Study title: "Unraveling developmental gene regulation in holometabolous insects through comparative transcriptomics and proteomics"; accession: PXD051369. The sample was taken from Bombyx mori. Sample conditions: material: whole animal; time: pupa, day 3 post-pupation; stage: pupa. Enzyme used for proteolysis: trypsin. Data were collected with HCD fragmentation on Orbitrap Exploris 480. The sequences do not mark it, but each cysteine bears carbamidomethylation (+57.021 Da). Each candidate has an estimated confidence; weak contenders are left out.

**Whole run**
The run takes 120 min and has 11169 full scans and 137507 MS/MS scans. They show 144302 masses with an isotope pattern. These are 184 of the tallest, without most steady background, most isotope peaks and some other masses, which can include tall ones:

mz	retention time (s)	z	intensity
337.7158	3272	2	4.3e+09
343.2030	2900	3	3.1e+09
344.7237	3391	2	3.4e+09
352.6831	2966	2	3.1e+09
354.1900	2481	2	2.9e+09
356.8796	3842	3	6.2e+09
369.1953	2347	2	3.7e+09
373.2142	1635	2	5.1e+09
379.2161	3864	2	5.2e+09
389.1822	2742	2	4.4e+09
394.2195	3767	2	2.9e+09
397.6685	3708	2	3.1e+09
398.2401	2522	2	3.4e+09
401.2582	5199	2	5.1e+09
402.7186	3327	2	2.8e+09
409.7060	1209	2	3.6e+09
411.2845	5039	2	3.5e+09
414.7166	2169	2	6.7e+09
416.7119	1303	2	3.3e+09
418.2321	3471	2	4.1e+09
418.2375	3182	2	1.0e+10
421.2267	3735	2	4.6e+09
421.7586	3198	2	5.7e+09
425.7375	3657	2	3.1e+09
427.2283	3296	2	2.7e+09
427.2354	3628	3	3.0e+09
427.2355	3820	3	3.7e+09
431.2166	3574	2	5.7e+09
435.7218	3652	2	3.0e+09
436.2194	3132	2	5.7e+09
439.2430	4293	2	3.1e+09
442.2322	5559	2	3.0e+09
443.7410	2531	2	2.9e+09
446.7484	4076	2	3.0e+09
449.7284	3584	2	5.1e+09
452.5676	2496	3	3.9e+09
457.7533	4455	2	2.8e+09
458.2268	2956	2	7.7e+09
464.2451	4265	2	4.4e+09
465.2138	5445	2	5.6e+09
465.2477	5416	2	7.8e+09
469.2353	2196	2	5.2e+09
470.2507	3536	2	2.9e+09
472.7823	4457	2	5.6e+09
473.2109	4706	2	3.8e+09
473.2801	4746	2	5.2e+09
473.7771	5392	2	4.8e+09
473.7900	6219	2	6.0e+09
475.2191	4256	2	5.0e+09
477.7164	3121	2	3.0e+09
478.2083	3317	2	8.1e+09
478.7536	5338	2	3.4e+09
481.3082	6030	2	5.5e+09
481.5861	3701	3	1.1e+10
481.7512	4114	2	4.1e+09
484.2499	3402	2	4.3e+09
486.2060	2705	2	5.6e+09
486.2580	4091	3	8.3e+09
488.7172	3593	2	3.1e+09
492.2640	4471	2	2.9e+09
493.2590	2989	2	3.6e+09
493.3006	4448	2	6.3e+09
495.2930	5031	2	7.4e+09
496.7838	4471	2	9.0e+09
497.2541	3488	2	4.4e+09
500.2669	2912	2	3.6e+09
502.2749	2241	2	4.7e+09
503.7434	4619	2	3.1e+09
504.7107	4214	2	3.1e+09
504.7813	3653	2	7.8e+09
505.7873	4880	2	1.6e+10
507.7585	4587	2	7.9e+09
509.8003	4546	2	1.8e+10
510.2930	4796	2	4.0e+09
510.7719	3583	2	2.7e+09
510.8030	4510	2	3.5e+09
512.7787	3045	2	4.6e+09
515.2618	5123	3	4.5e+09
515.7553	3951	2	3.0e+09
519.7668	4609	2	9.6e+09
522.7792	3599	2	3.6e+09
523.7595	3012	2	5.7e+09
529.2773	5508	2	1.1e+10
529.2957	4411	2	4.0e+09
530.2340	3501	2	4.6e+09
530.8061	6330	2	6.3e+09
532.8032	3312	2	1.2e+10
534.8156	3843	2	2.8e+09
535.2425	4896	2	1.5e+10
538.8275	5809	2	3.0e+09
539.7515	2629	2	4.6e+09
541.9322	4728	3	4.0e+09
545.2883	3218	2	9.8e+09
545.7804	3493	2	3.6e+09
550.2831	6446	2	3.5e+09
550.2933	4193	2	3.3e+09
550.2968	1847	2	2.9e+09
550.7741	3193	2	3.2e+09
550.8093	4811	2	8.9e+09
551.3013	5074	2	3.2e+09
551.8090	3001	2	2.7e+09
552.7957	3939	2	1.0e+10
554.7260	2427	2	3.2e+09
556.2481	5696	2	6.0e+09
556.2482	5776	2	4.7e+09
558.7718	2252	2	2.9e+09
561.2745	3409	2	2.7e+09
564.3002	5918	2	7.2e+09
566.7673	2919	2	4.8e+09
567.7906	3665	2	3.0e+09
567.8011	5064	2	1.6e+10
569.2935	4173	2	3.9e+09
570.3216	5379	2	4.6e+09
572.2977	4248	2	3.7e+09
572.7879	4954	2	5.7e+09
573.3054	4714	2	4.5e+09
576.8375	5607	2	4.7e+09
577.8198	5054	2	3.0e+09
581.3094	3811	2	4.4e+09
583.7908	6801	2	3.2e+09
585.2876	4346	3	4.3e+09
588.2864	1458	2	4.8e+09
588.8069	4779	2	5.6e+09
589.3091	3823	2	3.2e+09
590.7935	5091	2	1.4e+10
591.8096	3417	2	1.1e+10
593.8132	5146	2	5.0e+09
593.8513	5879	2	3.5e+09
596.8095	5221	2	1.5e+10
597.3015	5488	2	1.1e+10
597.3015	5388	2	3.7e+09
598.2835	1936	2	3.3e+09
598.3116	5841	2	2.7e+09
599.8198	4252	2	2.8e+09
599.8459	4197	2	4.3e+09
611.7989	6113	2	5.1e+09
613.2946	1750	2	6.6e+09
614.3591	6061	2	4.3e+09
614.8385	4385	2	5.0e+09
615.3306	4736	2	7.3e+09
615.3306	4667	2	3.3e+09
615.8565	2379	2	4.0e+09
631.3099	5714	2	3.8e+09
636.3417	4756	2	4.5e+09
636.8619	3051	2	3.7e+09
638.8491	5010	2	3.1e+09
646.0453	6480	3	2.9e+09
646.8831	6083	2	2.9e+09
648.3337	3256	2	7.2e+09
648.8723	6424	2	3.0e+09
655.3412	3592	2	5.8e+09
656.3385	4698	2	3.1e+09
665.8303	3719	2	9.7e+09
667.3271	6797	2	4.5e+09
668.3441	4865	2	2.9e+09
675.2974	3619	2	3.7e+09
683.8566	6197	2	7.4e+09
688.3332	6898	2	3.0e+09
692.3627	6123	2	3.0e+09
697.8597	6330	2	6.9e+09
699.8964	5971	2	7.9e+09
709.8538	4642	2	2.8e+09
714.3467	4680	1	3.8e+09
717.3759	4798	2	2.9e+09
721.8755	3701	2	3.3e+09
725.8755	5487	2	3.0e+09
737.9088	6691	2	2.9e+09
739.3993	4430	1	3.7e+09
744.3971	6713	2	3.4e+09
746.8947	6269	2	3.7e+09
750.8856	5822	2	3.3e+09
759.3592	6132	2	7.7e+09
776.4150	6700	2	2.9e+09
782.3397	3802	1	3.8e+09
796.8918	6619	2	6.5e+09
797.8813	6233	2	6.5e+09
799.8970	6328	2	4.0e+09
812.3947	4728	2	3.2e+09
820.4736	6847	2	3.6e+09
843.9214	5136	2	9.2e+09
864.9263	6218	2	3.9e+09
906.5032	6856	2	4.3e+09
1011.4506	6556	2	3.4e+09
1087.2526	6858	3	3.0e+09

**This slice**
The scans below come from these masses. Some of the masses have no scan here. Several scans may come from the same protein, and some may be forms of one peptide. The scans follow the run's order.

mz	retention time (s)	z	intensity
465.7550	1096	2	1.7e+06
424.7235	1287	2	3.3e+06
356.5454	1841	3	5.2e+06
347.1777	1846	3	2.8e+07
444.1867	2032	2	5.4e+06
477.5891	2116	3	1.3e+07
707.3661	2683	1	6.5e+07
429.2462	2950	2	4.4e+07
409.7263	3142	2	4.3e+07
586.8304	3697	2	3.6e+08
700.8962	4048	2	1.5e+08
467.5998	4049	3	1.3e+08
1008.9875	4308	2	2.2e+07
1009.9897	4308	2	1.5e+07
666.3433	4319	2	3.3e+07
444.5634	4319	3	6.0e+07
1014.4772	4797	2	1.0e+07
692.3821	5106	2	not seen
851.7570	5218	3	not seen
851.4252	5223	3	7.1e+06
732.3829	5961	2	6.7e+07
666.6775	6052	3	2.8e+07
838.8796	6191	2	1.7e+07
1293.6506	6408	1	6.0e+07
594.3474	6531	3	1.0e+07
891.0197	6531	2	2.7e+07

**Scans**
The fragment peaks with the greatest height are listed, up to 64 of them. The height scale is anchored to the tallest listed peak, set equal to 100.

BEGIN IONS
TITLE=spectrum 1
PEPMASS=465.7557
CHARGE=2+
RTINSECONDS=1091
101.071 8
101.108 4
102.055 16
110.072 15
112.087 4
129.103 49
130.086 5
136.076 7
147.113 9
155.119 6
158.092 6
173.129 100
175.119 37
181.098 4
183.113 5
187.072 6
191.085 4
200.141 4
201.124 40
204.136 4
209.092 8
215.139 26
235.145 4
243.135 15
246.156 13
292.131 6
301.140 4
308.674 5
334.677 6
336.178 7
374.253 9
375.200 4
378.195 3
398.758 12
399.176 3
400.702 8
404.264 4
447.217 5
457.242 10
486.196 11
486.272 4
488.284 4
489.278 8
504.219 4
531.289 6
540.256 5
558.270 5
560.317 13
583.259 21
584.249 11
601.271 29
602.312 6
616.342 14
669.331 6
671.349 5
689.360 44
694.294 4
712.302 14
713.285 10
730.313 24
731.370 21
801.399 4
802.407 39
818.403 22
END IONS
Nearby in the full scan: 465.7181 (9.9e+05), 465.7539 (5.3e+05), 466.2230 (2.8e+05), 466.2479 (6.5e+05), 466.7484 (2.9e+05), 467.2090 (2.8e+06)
Assignment: KAENIEAR (prob. 95%)
Source protein: Spectrin beta chain (A0A8R2R021)
Annotation: 175.119 is y1 | 246.156 is y2 | 375.200 is y3 | 488.284 is y4 | 731.370 is y6 | 802.407 is y7 | 200.141 is b2 | 158.092 is y1-NH3 | 183.113 is b2-NH3 | 101.108 is a1 | 457.242 is p-NH3^2 | 102.055 is imm(E) | 112.087 is imm(R-NH3)

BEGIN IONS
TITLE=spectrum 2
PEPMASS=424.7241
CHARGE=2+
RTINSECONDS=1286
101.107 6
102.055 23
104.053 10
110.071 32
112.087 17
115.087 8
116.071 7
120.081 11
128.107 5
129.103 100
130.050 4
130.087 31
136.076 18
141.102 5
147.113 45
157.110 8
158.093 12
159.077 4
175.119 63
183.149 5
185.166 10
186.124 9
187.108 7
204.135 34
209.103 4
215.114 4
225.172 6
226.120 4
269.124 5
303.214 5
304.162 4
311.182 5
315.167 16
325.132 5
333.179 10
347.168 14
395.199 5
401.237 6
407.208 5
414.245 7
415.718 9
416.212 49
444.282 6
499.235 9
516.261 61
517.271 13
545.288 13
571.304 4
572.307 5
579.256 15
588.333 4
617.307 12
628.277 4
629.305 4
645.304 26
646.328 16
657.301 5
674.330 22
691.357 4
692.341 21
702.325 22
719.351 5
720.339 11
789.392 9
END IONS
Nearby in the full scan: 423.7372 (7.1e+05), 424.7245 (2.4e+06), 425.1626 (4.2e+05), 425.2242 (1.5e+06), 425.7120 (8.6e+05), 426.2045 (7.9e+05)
Assignment: RLSGMER (prob. 80%)
Source protein: Spectrin beta chain (A0A8R2R021), if the peptide is right
Annotation: 175.119 is y1 | 304.162 is y2 | 579.256 is y5 | 692.341 is y6 | 414.245 is b4 | 545.288 is b5 | 674.330 is b6 | 157.110 is y1-H2O | 158.093 is y1-NH3 | 657.301 is b6-NH3 | 415.718 is p-H2O^2 | 416.212 is p-NH3^2 | 102.055 is imm(E) | 104.053 is imm(M) | 112.087 is imm(R-NH3)

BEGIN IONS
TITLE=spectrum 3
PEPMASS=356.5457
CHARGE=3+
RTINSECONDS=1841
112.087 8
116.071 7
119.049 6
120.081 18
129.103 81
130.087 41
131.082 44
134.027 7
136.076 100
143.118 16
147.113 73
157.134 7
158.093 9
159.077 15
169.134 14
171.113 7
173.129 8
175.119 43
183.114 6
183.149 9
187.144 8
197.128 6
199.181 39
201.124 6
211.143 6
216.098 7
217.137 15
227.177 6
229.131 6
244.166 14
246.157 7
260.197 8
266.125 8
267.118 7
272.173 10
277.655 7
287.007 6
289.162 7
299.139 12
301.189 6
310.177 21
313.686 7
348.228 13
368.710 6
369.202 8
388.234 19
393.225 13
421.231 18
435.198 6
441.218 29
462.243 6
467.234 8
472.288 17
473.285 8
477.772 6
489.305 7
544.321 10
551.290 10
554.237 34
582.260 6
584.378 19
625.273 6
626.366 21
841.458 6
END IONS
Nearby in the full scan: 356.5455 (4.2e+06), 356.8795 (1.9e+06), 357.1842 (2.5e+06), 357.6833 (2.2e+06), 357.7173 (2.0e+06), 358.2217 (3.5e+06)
Assignment: LLSQHQTIK (prob. 99%)
Source protein: Spectrin beta chain (A0A8R2R021)
Annotation: 147.113 is y1 | 260.197 is y2 | 489.305 is y4 | 626.366 is y5 | 313.686 is y5^2 | 841.458 is y7 | 421.231 is y7^2 | 477.772 is y8^2 | 227.177 is b2 | 129.103 is y1-H2O | 130.087 is y1-NH3 | 368.710 is y6-H2O^2 | 369.202 is y6-NH3^2 | 199.181 is a2

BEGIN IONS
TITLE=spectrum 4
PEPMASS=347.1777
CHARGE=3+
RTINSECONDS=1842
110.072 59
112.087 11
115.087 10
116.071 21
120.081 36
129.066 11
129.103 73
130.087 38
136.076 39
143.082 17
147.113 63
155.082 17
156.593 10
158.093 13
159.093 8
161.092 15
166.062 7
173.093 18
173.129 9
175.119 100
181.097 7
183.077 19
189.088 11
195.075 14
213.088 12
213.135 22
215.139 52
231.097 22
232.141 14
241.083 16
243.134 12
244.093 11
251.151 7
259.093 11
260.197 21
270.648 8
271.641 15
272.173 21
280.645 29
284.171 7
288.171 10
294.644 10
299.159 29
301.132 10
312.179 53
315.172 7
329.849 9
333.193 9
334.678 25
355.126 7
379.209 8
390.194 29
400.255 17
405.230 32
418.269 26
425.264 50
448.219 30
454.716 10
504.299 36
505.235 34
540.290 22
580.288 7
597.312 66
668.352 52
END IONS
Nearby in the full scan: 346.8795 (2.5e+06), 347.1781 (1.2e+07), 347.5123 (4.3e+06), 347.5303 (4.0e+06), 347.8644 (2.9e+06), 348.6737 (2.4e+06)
Assignment: LEEAGDLHR (prob. 99%)
Source protein: Spectrin beta chain (A0A8R2R021)
Annotation: 175.119 is y1 | 312.179 is y2 | 156.593 is y2^2 | 425.264 is y3 | 213.135 is y3^2 | 540.290 is y4 | 270.648 is y4^2 | 597.312 is y5 | 299.159 is y5^2 | 668.352 is y6 | 334.678 is y6^2 | 243.134 is b2 | 158.093 is y1-NH3 | 580.288 is y5-NH3 | 390.194 is y7-H2O^2 | 454.716 is y8-H2O^2 | 215.139 is a2 | 129.066 is AG internal | 231.097 is EE-CO internal | 241.083 is EE-H2O internal | 244.093 is AGD internal | 251.151 is LH internal | 259.093 is EE internal | 110.072 is imm(H) | 112.087 is imm(R-NH3)

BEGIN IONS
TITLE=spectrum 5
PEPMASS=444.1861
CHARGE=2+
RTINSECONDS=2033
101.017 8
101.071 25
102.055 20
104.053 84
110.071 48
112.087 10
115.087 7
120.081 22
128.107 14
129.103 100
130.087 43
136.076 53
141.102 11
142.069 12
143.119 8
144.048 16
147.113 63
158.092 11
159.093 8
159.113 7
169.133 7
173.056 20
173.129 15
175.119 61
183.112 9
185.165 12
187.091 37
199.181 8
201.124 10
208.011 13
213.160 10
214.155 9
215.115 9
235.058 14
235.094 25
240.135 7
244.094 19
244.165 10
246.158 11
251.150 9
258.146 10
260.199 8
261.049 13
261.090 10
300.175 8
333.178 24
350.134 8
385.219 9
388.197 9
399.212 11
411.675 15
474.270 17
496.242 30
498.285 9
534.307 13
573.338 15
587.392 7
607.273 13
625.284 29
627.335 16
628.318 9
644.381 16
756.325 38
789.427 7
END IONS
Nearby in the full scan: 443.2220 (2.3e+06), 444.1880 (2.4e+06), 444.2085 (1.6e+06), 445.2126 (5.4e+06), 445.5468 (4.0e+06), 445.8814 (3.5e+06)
Assignment: MMEYGEK (prob. 99%)
Source protein: Spectrin beta chain (A0A8R2R021)
Annotation: 147.113 is y1 | 333.178 is y3 | 496.242 is y4 | 625.284 is y5 | 756.325 is y6 | 129.103 is y1-H2O | 130.087 is y1-NH3 | 258.146 is y2-H2O | 607.273 is y5-H2O | 235.094 is a2 | 350.134 is EYG internal | 102.055 is imm(E) | 104.053 is imm(M) | 136.076 is imm(Y)

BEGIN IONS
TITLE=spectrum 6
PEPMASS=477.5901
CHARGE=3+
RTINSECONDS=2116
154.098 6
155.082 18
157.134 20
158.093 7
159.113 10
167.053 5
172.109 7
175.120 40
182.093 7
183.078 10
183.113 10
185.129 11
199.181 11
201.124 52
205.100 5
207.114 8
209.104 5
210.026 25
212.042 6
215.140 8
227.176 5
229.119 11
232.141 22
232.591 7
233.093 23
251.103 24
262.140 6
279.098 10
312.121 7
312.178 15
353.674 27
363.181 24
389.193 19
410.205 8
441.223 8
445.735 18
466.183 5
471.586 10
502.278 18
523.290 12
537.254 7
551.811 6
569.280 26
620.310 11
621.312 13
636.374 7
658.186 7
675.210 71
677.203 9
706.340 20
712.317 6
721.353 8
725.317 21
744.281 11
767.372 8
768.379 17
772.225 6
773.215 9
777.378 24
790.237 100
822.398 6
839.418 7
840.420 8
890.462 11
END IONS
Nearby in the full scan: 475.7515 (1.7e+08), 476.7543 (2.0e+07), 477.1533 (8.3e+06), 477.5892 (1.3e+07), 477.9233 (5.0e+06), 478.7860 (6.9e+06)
Assignment: QAEVLLAHQEHR (prob. 99%)
Source protein: Spectrin beta chain (A0A8R2R021)
Annotation: 175.120 is y1 | 312.178 is y2 | 441.223 is y3 | 569.280 is y4 | 706.340 is y5 | 353.674 is y5^2 | 777.378 is y6 | 389.193 is y6^2 | 890.462 is y7 | 445.735 is y7^2 | 502.278 is y8^2 | 551.811 is y9^2 | 158.093 is y1-NH3 | 182.093 is b2-H2O | 183.078 is b2-NH3 | 312.121 is b3-NH3 | 410.205 is b4-H2O | 523.290 is b5-H2O | 636.374 is b6-H2O | 620.310 is b11-NH3^2 | 172.109 is a2 | 471.586 is p-H2O^3

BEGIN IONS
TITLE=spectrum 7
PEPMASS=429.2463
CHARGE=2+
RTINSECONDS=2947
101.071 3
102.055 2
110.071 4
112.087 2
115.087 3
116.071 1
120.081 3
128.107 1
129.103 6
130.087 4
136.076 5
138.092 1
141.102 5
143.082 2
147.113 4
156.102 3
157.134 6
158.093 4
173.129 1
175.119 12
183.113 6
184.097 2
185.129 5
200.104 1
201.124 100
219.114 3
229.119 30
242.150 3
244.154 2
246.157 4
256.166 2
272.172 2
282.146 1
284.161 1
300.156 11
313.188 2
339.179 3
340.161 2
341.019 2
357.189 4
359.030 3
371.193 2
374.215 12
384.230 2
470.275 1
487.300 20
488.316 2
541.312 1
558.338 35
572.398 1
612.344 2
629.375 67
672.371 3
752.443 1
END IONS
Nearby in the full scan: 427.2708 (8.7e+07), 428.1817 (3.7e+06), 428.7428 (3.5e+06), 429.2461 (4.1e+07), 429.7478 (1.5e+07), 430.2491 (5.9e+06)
Assignment: DLAAIQAR (prob. 99%)
Source protein: Spectrin beta chain (A0A8R2R021)
Annotation: 175.119 is y1 | 246.157 is y2 | 374.215 is y3 | 487.300 is y4 | 244.154 is y4^2 | 558.338 is y5 | 629.375 is y6 | 229.119 is b2 | 300.156 is b3 | 371.193 is b4 | 158.093 is y1-NH3 | 357.189 is y3-NH3 | 470.275 is y4-NH3 | 541.312 is y5-NH3 | 282.146 is b3-H2O | 201.124 is a2 | 115.087 is AA-CO internal | 143.082 is AA internal | 157.134 is LA-CO internal | 185.129 is LA internal | 200.104 is QA internal | 242.150 is IQ internal | 256.166 is LAA internal | 313.188 is AIQ internal | 101.071 is imm(Q) | 112.087 is imm(R-NH3)

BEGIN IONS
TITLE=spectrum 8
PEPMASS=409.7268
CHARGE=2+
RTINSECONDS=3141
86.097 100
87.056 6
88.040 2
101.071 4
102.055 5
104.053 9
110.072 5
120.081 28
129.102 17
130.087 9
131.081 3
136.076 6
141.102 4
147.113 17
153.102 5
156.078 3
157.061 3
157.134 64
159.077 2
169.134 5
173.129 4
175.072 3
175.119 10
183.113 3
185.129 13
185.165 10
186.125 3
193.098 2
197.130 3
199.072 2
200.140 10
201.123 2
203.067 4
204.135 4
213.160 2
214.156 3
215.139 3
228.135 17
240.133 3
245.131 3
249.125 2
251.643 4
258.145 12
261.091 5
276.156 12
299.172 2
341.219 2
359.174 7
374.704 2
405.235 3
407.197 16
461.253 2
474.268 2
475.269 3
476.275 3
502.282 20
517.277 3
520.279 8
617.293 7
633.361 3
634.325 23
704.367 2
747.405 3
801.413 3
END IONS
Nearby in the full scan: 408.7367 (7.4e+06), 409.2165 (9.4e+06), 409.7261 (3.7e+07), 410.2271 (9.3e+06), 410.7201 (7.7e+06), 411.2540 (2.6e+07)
Assignment: ALNLMEK (prob. 99%)
Source protein: Spectrin beta chain (A0A8R2R021)
Annotation: 147.113 is y1 | 276.156 is y2 | 407.197 is y3 | 520.279 is y4 | 634.325 is y5 | 747.405 is y6 | 185.129 is b2 | 299.172 is b3 | 129.102 is y1-H2O | 130.087 is y1-NH3 | 258.145 is y2-H2O | 617.293 is y5-NH3 | 157.134 is a2 | 200.140 is LN-CO internal | 228.135 is LN internal | 245.131 is LM internal | 261.091 is ME internal | 341.219 is LNL internal | 359.174 is NLM internal | 86.097 is imm(L/I) | 87.056 is imm(N) | 102.055 is imm(E) | 104.053 is imm(M)

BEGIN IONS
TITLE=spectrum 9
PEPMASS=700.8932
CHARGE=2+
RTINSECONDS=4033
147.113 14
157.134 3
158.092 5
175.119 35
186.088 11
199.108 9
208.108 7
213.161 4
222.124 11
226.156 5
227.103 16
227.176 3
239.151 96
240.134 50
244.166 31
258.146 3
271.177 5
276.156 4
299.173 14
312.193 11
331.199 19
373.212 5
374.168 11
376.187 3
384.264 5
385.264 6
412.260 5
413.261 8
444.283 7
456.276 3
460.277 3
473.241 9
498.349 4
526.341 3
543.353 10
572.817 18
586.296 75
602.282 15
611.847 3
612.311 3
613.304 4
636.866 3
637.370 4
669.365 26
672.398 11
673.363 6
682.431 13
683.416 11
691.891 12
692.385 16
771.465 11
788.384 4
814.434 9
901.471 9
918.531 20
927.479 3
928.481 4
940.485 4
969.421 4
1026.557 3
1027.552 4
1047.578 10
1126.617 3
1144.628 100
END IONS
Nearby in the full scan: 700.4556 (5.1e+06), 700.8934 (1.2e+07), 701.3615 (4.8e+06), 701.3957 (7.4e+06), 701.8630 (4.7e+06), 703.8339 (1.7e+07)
Assignment: QKPEFVEVISPK (prob. 99%)
Source protein: Spectrin beta chain (A0A8R2R021)
Annotation: 147.113 is y1 | 244.166 is y2 | 331.199 is y3 | 444.283 is y4 | 543.353 is y5 | 672.398 is y6 | 771.465 is y7 | 918.531 is y8 | 1047.578 is y9 | 1144.628 is y10 | 572.817 is y10^2 | 636.866 is y11^2 | 226.156 is y2-H2O | 1126.617 is y10-H2O | 239.151 is b2-H2O | 240.134 is b2-NH3 | 612.311 is b5-H2O | 613.304 is b5-NH3 | 940.485 is b8-NH3 | 691.891 is p-H2O^2 | 692.385 is p-NH3^2 | 199.108 is PE-CO internal | 213.161 is VI internal | 227.103 is PE internal | 376.187 is EFV internal | 473.241 is PEFV internal | 602.282 is PEFVE internal | 637.370 is y11^2+i

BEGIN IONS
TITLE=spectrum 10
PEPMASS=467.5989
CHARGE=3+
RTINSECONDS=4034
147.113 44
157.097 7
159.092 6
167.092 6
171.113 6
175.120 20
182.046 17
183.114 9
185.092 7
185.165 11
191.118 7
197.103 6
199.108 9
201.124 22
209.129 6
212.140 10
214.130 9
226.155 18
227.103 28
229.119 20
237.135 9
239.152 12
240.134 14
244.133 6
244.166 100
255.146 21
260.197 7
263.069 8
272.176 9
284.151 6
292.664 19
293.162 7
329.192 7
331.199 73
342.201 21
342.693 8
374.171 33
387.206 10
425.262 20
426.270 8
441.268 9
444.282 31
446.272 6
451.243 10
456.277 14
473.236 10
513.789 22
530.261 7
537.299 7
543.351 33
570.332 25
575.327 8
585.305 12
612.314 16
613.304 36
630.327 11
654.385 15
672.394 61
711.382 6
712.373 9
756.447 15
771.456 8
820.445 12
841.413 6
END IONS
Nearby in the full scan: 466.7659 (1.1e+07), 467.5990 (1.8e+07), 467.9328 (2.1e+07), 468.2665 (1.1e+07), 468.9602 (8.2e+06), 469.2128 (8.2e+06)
The same neutral mass as scan 9, at another charge and at about the same time. The peaks in common include scan 9's y1, y2, y3, y4, y5, y6 and y7.
Assignment: QKPEFVEVISPK (prob. 99%)
Source protein: Spectrin beta chain (A0A8R2R021)
Annotation: 147.113 is y1 | 244.166 is y2 | 331.199 is y3 | 444.282 is y4 | 543.351 is y5 | 272.176 is y5^2 | 672.394 is y6 | 771.456 is y7 | 630.327 is b5 | 226.155 is y2-H2O | 157.097 is y3-H2O^2 | 426.270 is y4-H2O | 214.130 is y4-NH3^2 | 654.385 is y6-H2O | 239.152 is b2-H2O | 240.134 is b2-NH3 | 612.314 is b5-H2O | 613.304 is b5-NH3 | 711.382 is b6-H2O | 712.373 is b6-NH3 | 841.413 is b7-NH3 | 183.114 is IS-H2O internal | 185.092 is SP internal | 199.108 is PE-CO internal | 201.124 is IS internal | 227.103 is PE internal | 229.119 is VE internal | 342.201 is EVI internal | 374.171 is PEF internal | 441.268 is VEVI internal

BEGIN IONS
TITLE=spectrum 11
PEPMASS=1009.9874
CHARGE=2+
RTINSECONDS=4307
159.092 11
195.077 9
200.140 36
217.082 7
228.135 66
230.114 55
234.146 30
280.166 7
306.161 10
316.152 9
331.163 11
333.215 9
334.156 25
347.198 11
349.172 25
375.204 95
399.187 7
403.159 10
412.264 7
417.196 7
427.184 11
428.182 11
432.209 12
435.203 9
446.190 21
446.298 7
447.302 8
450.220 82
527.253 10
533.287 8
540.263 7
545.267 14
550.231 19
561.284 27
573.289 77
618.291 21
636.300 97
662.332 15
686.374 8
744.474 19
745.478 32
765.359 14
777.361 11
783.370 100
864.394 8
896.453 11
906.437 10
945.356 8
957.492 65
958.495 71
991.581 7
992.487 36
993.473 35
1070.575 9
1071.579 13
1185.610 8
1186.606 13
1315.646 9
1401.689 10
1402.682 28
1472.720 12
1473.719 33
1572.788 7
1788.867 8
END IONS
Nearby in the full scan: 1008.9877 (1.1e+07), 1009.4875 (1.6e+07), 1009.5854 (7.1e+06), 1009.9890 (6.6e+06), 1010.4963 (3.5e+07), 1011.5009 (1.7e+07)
Assignment: TQTDVASEDIPSSLPEAEK as its M+2 isotope (prob. 99%)
Source protein: Spectrin beta chain (A0A8R2R021)
Annotation: 347.198 is y3 | 573.289 is y5 | 686.374 is y6 | 957.492 is y9 | 1070.575 is y10 | 1185.610 is y11 | 1401.689 is y13 | 1472.720 is y14 | 230.114 is b2 | 331.163 is b3 | 446.190 is b4 | 428.182 is b4-H2O | 527.253 is b5-H2O | 316.152 is TDV internal | 427.184 is PEAE internal | 958.495 is y9+i | 1071.579 is y10+i | 1186.606 is y11+i | 1402.682 is y13+i | 1473.719 is y14+i

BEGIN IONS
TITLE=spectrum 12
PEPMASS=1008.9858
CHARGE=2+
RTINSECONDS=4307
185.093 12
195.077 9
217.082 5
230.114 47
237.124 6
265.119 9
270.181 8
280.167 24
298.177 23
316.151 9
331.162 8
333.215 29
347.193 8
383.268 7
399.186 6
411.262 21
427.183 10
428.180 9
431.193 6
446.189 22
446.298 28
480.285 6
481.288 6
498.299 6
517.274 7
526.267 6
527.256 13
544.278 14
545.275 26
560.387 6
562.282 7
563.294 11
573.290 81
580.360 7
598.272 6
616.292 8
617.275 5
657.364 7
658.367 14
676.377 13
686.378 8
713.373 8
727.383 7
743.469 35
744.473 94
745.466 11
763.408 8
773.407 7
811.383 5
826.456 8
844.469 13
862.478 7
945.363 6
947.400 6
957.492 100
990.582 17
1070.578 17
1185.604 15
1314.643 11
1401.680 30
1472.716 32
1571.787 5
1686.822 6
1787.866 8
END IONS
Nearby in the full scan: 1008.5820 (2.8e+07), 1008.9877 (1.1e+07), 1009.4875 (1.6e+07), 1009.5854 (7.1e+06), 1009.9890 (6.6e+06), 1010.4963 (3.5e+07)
Assignment: TQTDVASEDIPSSLPEAEK (prob. 99%)
Source protein: Spectrin beta chain (A0A8R2R021)
Annotation: 347.193 is y3 | 573.290 is y5 | 686.378 is y6 | 773.407 is y7 | 957.492 is y9 | 1070.578 is y10 | 1185.604 is y11 | 1314.643 is y12 | 1401.680 is y13 | 1472.716 is y14 | 1571.787 is y15 | 1686.822 is y16 | 1787.866 is y17 | 230.114 is b2 | 331.162 is b3 | 446.189 is b4 | 616.292 is b6 | 947.400 is b9 | 428.180 is b4-H2O | 185.093 is PS internal | 217.082 is TD internal | 280.167 is IPS-H2O internal | 298.177 is IPS internal | 316.151 is TDV internal | 427.183 is PEAE internal

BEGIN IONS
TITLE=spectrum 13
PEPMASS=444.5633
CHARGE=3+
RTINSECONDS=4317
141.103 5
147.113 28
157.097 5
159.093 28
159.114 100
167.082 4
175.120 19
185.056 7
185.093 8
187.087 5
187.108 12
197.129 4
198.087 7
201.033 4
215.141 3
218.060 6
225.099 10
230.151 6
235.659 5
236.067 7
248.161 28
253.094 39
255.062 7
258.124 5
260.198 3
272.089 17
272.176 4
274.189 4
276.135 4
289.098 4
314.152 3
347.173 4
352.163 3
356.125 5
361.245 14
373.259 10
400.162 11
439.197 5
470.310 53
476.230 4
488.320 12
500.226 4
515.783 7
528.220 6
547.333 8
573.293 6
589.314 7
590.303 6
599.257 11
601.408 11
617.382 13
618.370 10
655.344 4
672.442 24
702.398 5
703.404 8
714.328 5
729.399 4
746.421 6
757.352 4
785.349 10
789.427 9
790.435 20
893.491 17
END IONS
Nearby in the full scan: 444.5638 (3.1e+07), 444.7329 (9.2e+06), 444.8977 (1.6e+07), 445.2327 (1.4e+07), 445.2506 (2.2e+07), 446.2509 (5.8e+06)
Assignment: SVDHFQAWLTK (prob. 99%)
Source protein: Spectrin beta chain (A0A8R2R021)
Annotation: 147.113 is y1 | 248.161 is y2 | 361.245 is y3 | 547.333 is y4 | 618.370 is y5 | 746.421 is y6 | 893.491 is y7 | 515.783 is y8^2 | 573.293 is y9^2 | 187.108 is b2 | 439.197 is b4 | 714.328 is b6 | 785.349 is b7 | 230.151 is y2-H2O | 729.399 is y6-NH3 | 159.114 is a2 | 197.129 is LT-H2O internal | 215.141 is LT internal | 225.099 is DH-CO internal | 253.094 is DH internal | 258.124 is AW internal | 276.135 is FQ internal | 347.173 is FQA internal | 352.163 is VDH internal | 400.162 is DHF internal | 528.220 is DHFQ internal | 159.093 is imm(W)
Further peaks fit a co-eluting peptide: GCALSLLR (2+, m/z 445.25): 175.120 is y1 | 218.060 is b2 | 289.098 is b3 | 488.320 is y4 | 601.408 is y5 | 672.442 is y6

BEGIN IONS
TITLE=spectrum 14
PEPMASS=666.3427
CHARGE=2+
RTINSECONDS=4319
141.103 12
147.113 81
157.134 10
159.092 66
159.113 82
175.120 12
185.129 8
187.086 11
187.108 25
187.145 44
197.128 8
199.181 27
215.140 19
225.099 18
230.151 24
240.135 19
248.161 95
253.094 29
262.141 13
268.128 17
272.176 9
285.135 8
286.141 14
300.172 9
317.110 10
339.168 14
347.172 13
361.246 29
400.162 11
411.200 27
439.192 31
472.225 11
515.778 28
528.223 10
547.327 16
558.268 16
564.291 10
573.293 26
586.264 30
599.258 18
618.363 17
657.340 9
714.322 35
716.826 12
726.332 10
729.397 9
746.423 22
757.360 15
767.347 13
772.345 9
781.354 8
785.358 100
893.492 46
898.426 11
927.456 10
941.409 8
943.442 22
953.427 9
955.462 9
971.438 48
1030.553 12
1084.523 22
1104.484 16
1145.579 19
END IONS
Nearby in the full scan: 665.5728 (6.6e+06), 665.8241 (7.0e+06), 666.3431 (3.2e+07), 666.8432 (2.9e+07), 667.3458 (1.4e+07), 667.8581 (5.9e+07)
Same neutral mass as scan 13, in a different charge state and at about the same time. Recurring here: that scan's y2, y3, y4, y5, y6, y7, y8^2 and y9^2.
Assignment: SVDHFQAWLTK (prob. 99%)
Source protein: Spectrin beta chain (A0A8R2R021)
Annotation: 147.113 is y1 | 248.161 is y2 | 361.246 is y3 | 547.327 is y4 | 618.363 is y5 | 746.423 is y6 | 893.492 is y7 | 1030.553 is y8 | 515.778 is y8^2 | 1145.579 is y9 | 573.293 is y9^2 | 187.108 is b2 | 439.192 is b4 | 586.264 is b5 | 714.322 is b6 | 785.358 is b7 | 971.438 is b8 | 1084.523 is b9 | 230.151 is y2-H2O | 729.397 is y6-NH3 | 564.291 is y9-H2O^2 | 767.347 is b7-H2O | 953.427 is b8-H2O | 159.113 is a2 | 411.200 is a4 | 558.268 is a5 | 757.360 is a7 | 943.442 is a8 | 657.340 is p-H2O^2 | 187.145 is LT-CO internal | 197.128 is LT-H2O internal | 215.140 is LT internal | 225.099 is DH-CO internal | 253.094 is DH internal | 272.176 is WL-CO internal | 285.135 is HF internal | 300.172 is WL internal | 347.172 is FQA internal | 400.162 is DHF internal | 528.223 is DHFQ internal | 159.092 is imm(W)

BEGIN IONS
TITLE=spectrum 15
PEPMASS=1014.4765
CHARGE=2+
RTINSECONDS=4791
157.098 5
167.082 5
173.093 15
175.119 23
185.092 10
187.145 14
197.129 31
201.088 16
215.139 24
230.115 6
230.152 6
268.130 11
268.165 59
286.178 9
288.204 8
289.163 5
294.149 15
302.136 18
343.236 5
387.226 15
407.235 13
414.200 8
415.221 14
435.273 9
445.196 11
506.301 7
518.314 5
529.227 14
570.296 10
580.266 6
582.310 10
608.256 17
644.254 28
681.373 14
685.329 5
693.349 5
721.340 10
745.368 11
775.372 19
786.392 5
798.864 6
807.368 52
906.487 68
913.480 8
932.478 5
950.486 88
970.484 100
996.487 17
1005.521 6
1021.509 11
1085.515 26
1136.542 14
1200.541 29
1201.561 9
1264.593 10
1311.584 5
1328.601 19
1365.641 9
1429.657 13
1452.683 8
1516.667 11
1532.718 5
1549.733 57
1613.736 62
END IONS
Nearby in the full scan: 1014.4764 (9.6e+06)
Assignment: ITAEPSTQDDPQYM(+15.99)FLR (prob. 99%)
Source protein: Spectrin beta chain (A0A8R2R021)
Annotation: 175.119 is y1 | 288.204 is y2 | 435.273 is y3 | 582.310 is y4 | 745.368 is y5 | 970.484 is y7 | 1085.515 is y8 | 1200.541 is y9 | 1328.601 is y10 | 1429.657 is y11 | 1516.667 is y12 | 1613.736 is y13 | 807.368 is y13^2 | 215.139 is b2 | 286.178 is b3 | 415.221 is b4 | 518.314 is y4-CH4SO | 681.373 is y5-CH4SO | 906.487 is y7-CH4SO | 1021.509 is y8-CH4SO | 1136.542 is y9-CH4SO | 1264.593 is y10-CH4SO | 1311.584 is y10-NH3 | 1365.641 is y11-CH4SO | 1452.683 is y12-CH4SO | 1549.733 is y13-CH4SO | 775.372 is y13-CH4SO^2 | 798.864 is y13-NH3^2 | 197.129 is b2-H2O | 268.165 is b3-H2O | 187.145 is a2 | 387.226 is a4 | 157.098 is PS-CO internal | 167.082 is PS-H2O internal | 173.093 is TA internal | 185.092 is PS internal | 201.088 is AE internal | 230.115 is TQ internal | 302.136 is TAE internal | 414.200 is PSTQ internal | 529.227 is PSTQD internal | 644.254 is PSTQDD internal

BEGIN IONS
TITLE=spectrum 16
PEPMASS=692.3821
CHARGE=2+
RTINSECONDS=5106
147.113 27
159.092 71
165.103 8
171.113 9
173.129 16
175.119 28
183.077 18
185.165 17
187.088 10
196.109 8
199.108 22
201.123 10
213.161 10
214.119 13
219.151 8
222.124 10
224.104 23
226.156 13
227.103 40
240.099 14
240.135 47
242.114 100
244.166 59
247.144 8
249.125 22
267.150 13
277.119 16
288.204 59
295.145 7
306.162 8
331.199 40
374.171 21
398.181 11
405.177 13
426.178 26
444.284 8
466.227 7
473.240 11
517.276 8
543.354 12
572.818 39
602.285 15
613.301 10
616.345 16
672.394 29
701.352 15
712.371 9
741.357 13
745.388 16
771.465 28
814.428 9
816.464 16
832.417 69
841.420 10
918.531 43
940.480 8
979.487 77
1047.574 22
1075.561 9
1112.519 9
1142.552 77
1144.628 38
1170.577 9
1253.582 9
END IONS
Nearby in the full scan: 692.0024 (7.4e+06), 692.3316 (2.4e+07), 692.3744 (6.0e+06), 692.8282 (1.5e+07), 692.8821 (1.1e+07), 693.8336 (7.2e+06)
Compared with scan 9, the neutral mass is about 17.02 Da lighter. The peaks in common include that scan's y4, y5, y6, y7, y8, y9, y10 and y10^2.
Assignment: (-17.03)-QKPEFVEVISPK (prob. 99%)
Source protein: Spectrin beta chain (A0A8R2R021)
Annotation: 147.113 is y1 | 244.166 is y2 | 331.199 is y3 | 444.284 is y4 | 543.354 is y5 | 672.394 is y6 | 771.465 is y7 | 918.531 is y8 | 1047.574 is y9 | 1144.628 is y10 | 572.818 is y10^2 | 240.135 is b2 | 466.227 is b4 | 613.301 is b5 | 712.371 is b6 | 841.420 is b7 | 940.480 is b8 | 226.156 is y2-H2O | 222.124 is b2-H2O | 374.171 is PEF internal | 473.240 is PEFV internal | 602.285 is PEFVE internal | 701.352 is PEFVEV internal

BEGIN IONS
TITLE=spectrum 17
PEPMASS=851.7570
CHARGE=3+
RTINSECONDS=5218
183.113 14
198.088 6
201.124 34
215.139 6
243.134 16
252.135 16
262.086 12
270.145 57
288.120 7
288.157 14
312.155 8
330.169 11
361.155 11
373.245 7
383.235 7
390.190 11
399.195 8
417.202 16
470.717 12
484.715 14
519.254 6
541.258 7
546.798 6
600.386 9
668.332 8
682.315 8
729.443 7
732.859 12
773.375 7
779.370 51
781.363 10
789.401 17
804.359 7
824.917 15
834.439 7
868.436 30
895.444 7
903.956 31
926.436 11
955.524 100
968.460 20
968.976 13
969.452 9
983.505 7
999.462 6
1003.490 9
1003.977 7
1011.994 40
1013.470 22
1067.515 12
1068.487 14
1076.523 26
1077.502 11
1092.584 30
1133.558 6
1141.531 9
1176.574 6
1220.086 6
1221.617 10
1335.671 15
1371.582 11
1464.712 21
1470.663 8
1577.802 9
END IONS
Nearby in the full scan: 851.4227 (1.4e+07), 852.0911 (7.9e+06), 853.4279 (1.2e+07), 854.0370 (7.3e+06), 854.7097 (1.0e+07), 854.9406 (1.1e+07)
Assignment: ISSLESEASAIENEHPEEAQLIR as its M+1 isotope (prob. 99%)
Source protein: Spectrin beta chain (A0A8R2R021)
Annotation: 600.386 is y5 | 955.524 is y8 | 1092.584 is y9 | 546.798 is y9^2 | 1221.617 is y10 | 1335.671 is y11 | 668.332 is y11^2 | 1464.712 is y12 | 732.859 is y12^2 | 1577.802 is y13 | 789.401 is y13^2 | 824.917 is y14^2 | 868.436 is y15^2 | 903.956 is y16^2 | 1011.994 is y18^2 | 1076.523 is y19^2 | 1176.574 is y21^2 | 1220.086 is y22^2 | 201.124 is b2 | 288.157 is b3 | 895.444 is y16-NH3^2 | 1003.490 is y18-NH3^2 | 1067.515 is y19-H2O^2 | 183.113 is b2-H2O | 270.145 is b3-H2O | 215.139 is LE-CO internal | 243.134 is LE internal | 288.120 is SEA internal | 312.155 is SLE-H2O internal | 330.169 is SLE internal | 417.202 is SSLE internal

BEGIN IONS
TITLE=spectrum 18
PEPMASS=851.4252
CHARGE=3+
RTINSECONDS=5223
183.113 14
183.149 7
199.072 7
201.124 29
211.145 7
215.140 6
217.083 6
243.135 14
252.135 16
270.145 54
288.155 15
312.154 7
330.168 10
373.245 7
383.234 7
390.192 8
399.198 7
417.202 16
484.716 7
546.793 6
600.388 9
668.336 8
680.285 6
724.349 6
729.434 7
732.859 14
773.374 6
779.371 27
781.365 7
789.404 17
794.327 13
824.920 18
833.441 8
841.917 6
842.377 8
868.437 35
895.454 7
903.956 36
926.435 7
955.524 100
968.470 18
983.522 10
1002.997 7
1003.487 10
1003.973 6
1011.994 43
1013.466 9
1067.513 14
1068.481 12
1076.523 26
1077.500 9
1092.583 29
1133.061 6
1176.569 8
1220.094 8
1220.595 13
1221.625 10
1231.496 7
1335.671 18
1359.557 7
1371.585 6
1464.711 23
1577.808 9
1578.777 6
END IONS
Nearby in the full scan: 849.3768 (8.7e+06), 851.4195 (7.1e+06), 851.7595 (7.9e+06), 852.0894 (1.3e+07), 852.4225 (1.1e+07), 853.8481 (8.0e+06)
Assignment: ISSLESEASAIENEHPEEAQLIR (prob. 99%)
Source protein: Spectrin beta chain (A0A8R2R021)
Annotation: 600.388 is y5 | 729.434 is y6 | 955.524 is y8 | 1092.583 is y9 | 546.793 is y9^2 | 1221.625 is y10 | 1335.671 is y11 | 668.336 is y11^2 | 1464.711 is y12 | 732.859 is y12^2 | 1577.808 is y13 | 789.404 is y13^2 | 824.920 is y14^2 | 868.437 is y15^2 | 903.956 is y16^2 | 968.470 is y17^2 | 1011.994 is y18^2 | 1076.523 is y19^2 | 1133.061 is y20^2 | 1176.569 is y21^2 | 1220.094 is y22^2 | 201.124 is b2 | 288.155 is b3 | 724.349 is y12-NH3^2 | 895.454 is y16-NH3^2 | 1002.997 is y18-H2O^2 | 1003.487 is y18-NH3^2 | 1067.513 is y19-H2O^2 | 183.113 is b2-H2O | 270.145 is b3-H2O | 383.234 is b4-H2O | 199.072 is ES-H2O internal | 215.140 is LE-CO internal | 217.083 is ES internal | 243.135 is LE internal | 312.154 is SLE-H2O internal | 330.168 is SLE internal | 417.202 is SSLE internal | 1220.595 is y22^2+i
Further peaks fit a co-eluting peptide: M(+15.99)NVFHWHIVDDQSFPYQSER (3+, m/z 851.05): 779.371 is y6 | 926.435 is y7 | 1013.466 is y8 | 1371.585 is y11

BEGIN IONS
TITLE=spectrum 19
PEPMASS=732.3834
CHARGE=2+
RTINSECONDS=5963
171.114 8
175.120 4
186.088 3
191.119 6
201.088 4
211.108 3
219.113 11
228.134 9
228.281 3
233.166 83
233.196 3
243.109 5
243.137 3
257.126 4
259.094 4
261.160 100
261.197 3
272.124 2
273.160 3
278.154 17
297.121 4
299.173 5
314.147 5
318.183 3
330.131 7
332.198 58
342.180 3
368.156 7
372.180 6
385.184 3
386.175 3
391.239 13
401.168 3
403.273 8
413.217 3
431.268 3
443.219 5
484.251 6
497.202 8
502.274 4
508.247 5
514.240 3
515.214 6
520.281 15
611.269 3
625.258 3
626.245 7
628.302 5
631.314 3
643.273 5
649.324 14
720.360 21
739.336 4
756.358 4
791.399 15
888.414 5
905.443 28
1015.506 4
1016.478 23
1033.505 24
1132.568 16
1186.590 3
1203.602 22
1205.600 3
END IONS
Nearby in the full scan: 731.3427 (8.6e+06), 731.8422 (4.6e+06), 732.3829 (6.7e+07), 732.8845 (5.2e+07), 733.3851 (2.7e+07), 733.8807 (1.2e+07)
Assignment: LFAVQNAAEELMK (prob. 99%)
Source protein: Spectrin beta chain (A0A8R2R021)
Annotation: 278.154 is y2 | 391.239 is y3 | 520.281 is y4 | 649.324 is y5 | 720.360 is y6 | 791.399 is y7 | 905.443 is y8 | 1033.505 is y9 | 1132.568 is y10 | 1203.602 is y11 | 261.160 is b2 | 332.198 is b3 | 431.268 is b4 | 502.274 is y4-H2O | 631.314 is y5-H2O | 888.414 is y8-NH3 | 1016.478 is y9-NH3 | 508.247 is y9-H2O^2 | 233.166 is a2 | 403.273 is a4 | 171.114 is AV internal | 186.088 is NA internal | 191.119 is FA-CO internal | 201.088 is AE internal | 219.113 is FA internal | 228.134 is VQ internal | 243.109 is QN internal | 243.137 is EL internal | 257.126 is NAA internal | 259.094 is EE internal | 272.124 is AAE internal | 299.173 is AVQ internal | 314.147 is QNA internal | 318.183 is FAV internal | 330.131 is AEE internal | 342.180 is VQN internal | 372.180 is EEL internal | 385.184 is QNAA internal | 401.168 is AAEE internal | 413.217 is AVQN internal

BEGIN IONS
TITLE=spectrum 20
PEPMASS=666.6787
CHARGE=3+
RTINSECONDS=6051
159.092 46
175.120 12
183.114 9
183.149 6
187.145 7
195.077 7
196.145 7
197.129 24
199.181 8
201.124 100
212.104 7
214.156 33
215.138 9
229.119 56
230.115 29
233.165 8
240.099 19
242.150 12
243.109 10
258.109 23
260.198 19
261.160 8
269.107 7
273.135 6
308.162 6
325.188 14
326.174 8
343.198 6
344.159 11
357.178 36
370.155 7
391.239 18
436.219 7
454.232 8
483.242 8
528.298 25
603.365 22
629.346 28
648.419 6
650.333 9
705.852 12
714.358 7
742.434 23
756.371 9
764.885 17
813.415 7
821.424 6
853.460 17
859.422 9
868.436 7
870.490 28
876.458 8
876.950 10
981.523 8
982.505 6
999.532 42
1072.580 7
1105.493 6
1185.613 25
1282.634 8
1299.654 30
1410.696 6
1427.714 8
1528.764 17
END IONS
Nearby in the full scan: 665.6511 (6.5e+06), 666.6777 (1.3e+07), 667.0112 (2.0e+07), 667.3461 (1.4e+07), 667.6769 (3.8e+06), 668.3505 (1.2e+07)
Assignment: VEQITQNWEQLTHMLK (prob. 99%)
Source protein: Spectrin beta chain (A0A8R2R021)
Annotation: 260.198 is y2 | 391.239 is y3 | 528.298 is y4 | 629.346 is y5 | 742.434 is y6 | 870.490 is y7 | 999.532 is y8 | 1185.613 is y9 | 1299.654 is y10 | 650.333 is y10^2 | 1427.714 is y11 | 714.358 is y11^2 | 1528.764 is y12 | 764.885 is y12^2 | 821.424 is y13^2 | 229.119 is b2 | 357.178 is b3 | 813.415 is b7 | 853.460 is y7-NH3 | 981.523 is y8-H2O | 982.505 is y8-NH3 | 1282.634 is y10-NH3 | 1410.696 is y11-NH3 | 705.852 is y11-NH3^2 | 756.371 is y12-NH3^2 | 876.458 is y14-H2O^2 | 876.950 is y14-NH3^2 | 201.124 is a2 | 187.145 is IT-CO internal | 197.129 is IT-H2O internal | 212.104 is TQ-H2O internal | 214.156 is QI-CO internal | 215.138 is IT internal | 230.115 is TQ internal | 240.099 is EQ-H2O internal | 242.150 is QI internal | 243.109 is QN internal | 258.109 is EQ internal | 269.107 is HM internal | 325.188 is QIT-H2O internal | 343.198 is QIT internal | 344.159 is TQN internal | 370.155 is THM internal | 483.242 is LTHM internal | 159.092 is imm(W)

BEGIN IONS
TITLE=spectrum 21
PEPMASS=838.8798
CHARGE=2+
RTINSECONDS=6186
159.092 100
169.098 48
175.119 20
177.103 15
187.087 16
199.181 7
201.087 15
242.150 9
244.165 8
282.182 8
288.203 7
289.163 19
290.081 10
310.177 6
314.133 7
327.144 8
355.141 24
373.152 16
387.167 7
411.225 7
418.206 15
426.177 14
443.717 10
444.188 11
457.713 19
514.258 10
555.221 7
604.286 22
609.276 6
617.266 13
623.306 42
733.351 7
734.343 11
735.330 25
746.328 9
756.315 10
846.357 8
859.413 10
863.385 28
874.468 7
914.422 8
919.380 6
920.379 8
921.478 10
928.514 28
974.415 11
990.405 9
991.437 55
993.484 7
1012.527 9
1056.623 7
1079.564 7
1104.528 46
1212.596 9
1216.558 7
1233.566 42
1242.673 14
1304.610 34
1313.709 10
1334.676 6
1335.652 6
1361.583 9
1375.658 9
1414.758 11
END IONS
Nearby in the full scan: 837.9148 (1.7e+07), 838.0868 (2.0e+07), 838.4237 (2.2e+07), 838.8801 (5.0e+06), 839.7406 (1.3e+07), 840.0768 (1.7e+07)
Assignment: EGWAELQQMWENR (prob. 99%)
Source protein: Spectrin beta chain (A0A8R2R021)
Annotation: 175.119 is y1 | 289.163 is y2 | 418.206 is y3 | 604.286 is y4 | 735.330 is y5 | 863.385 is y6 | 991.437 is y7 | 1104.528 is y8 | 1233.566 is y9 | 1304.610 is y10 | 373.152 is b3 | 444.188 is b4 | 846.357 is y6-NH3 | 974.415 is y7-NH3 | 355.141 is b3-H2O | 426.177 is b4-H2O | 555.221 is b5-H2O | 201.087 is AE internal | 242.150 is LQ internal | 387.167 is WAE internal | 159.092 is imm(W)

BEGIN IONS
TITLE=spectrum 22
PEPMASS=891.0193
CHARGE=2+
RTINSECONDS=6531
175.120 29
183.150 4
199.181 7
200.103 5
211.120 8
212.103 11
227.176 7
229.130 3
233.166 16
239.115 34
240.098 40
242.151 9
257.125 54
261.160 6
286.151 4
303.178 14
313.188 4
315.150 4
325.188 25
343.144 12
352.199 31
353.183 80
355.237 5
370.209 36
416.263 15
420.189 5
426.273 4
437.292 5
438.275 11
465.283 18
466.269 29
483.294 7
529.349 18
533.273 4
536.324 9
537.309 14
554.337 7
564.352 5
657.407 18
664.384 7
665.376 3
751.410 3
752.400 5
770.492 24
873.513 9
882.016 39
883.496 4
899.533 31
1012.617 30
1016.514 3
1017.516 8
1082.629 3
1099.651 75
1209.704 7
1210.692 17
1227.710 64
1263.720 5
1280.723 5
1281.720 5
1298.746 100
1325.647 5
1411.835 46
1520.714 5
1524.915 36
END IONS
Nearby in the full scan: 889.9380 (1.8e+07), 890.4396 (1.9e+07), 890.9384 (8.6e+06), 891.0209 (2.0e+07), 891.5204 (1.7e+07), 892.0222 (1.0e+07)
Assignment: QQLLAQSLELQLLQR (prob. 99%)
Source protein: Spectrin beta chain (A0A8R2R021)
Annotation: 175.120 is y1 | 303.178 is y2 | 416.263 is y3 | 529.349 is y4 | 657.407 is y5 | 770.492 is y6 | 899.533 is y7 | 1012.617 is y8 | 1099.651 is y9 | 1227.710 is y10 | 1298.746 is y11 | 1411.835 is y12 | 1524.915 is y13 | 257.125 is b2 | 370.209 is b3 | 483.294 is b4 | 554.337 is b5 | 286.151 is y2-NH3 | 1082.629 is y9-NH3 | 1209.704 is y10-H2O | 1210.692 is y10-NH3 | 1281.720 is y11-NH3 | 239.115 is b2-H2O | 240.098 is b2-NH3 | 352.199 is b3-H2O | 353.183 is b3-NH3 | 465.283 is b4-H2O | 466.269 is b4-NH3 | 536.324 is b5-H2O | 537.309 is b5-NH3 | 664.384 is b6-H2O | 751.410 is b7-H2O | 752.400 is b7-NH3 | 229.130 is a2 | 882.016 is p-H2O^2 | 199.181 is LL-CO internal | 200.103 is AQ internal | 227.176 is LL internal | 242.151 is QL internal | 313.188 is LAQ internal | 355.237 is QLL internal | 426.273 is QLLA internal

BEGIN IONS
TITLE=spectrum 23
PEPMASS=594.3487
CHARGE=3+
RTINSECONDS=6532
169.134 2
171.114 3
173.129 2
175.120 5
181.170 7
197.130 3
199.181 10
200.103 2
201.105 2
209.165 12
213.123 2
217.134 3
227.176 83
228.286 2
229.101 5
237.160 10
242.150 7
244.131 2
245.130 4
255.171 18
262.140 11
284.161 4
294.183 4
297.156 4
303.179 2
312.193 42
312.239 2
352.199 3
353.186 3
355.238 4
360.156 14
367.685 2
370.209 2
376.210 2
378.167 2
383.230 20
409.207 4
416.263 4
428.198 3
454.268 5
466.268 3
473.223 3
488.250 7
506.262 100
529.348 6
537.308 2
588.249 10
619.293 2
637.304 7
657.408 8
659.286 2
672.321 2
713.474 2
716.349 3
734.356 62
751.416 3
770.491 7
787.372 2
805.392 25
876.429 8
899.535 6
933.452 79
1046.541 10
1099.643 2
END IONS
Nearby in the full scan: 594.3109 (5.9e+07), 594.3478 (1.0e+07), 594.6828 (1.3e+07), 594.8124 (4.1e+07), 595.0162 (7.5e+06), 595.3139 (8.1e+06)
Same neutral mass as scan 22, at another charge and at about the same time. Recurring here: that scan's y1, y2, y3, y4, y5, y6, y7 and y9.
Assignment: QQLLAQSLELQLLQR (prob. 90%)
Source protein: Spectrin beta chain (A0A8R2R021)
Annotation: 175.120 is y1 | 303.179 is y2 | 416.263 is y3 | 529.348 is y4 | 657.408 is y5 | 770.491 is y6 | 899.535 is y7 | 1099.643 is y9 | 370.209 is b3 | 352.199 is b3-H2O | 353.186 is b3-NH3 | 466.268 is b4-NH3 | 537.308 is b5-NH3 | 751.416 is b7-H2O

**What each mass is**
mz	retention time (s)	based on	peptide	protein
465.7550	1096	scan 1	KAENIEAR	Spectrin beta chain (A0A8R2R021)
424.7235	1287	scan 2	RLSGMER (uncertain)	Spectrin beta chain (A0A8R2R021), if the peptide is right
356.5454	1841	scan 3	LLSQHQTIK	Spectrin beta chain (A0A8R2R021)
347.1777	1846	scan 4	LEEAGDLHR	Spectrin beta chain (A0A8R2R021)
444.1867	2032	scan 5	MMEYGEK	Spectrin beta chain (A0A8R2R021)
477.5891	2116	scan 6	QAEVLLAHQEHR	Spectrin beta chain (A0A8R2R021)
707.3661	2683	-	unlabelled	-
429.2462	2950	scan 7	DLAAIQAR	Spectrin beta chain (A0A8R2R021)
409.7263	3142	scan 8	ALNLMEK	Spectrin beta chain (A0A8R2R021)
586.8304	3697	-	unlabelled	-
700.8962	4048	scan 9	QKPEFVEVISPK	Spectrin beta chain (A0A8R2R021)
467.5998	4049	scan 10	QKPEFVEVISPK	Spectrin beta chain (A0A8R2R021)
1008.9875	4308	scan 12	TQTDVASEDIPSSLPEAEK	Spectrin beta chain (A0A8R2R021)
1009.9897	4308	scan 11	TQTDVASEDIPSSLPEAEK as its M+2 isotope	Spectrin beta chain (A0A8R2R021)
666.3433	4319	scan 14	SVDHFQAWLTK	Spectrin beta chain (A0A8R2R021)
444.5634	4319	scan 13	SVDHFQAWLTK	Spectrin beta chain (A0A8R2R021)
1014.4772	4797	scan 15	ITAEPSTQDDPQYM(+15.99)FLR	Spectrin beta chain (A0A8R2R021)
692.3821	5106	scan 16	(-17.03)-QKPEFVEVISPK	Spectrin beta chain (A0A8R2R021)
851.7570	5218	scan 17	ISSLESEASAIENEHPEEAQLIR as its M+1 isotope	Spectrin beta chain (A0A8R2R021)
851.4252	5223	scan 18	ISSLESEASAIENEHPEEAQLIR	Spectrin beta chain (A0A8R2R021)
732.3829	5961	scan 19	LFAVQNAAEELMK	Spectrin beta chain (A0A8R2R021)
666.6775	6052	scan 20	VEQITQNWEQLTHMLK	Spectrin beta chain (A0A8R2R021)
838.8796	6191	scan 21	EGWAELQQMWENR	Spectrin beta chain (A0A8R2R021)
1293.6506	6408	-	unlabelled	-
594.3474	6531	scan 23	QQLLAQSLELQLLQR	Spectrin beta chain (A0A8R2R021)
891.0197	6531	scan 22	QQLLAQSLELQLLQR	Spectrin beta chain (A0A8R2R021)

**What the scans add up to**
- Scans 1, 3, 4, 5, 6, 7, 8, 9, 10, 11, 12, 13, 14, 15, 16, 17, 18, 19, 20, 21, 22 and 23: 16 peptides of Spectrin beta chain (A0A8R2R021). These scans cover residues 1001-1031, 1034-1049, 1055-1063, 1067-1105, 1118-1141, 1149-1176, 1180-1191, 1249-1256, 1264-1270 and 1330-1354 of its 2403 residues. Scan 2 may belong here too.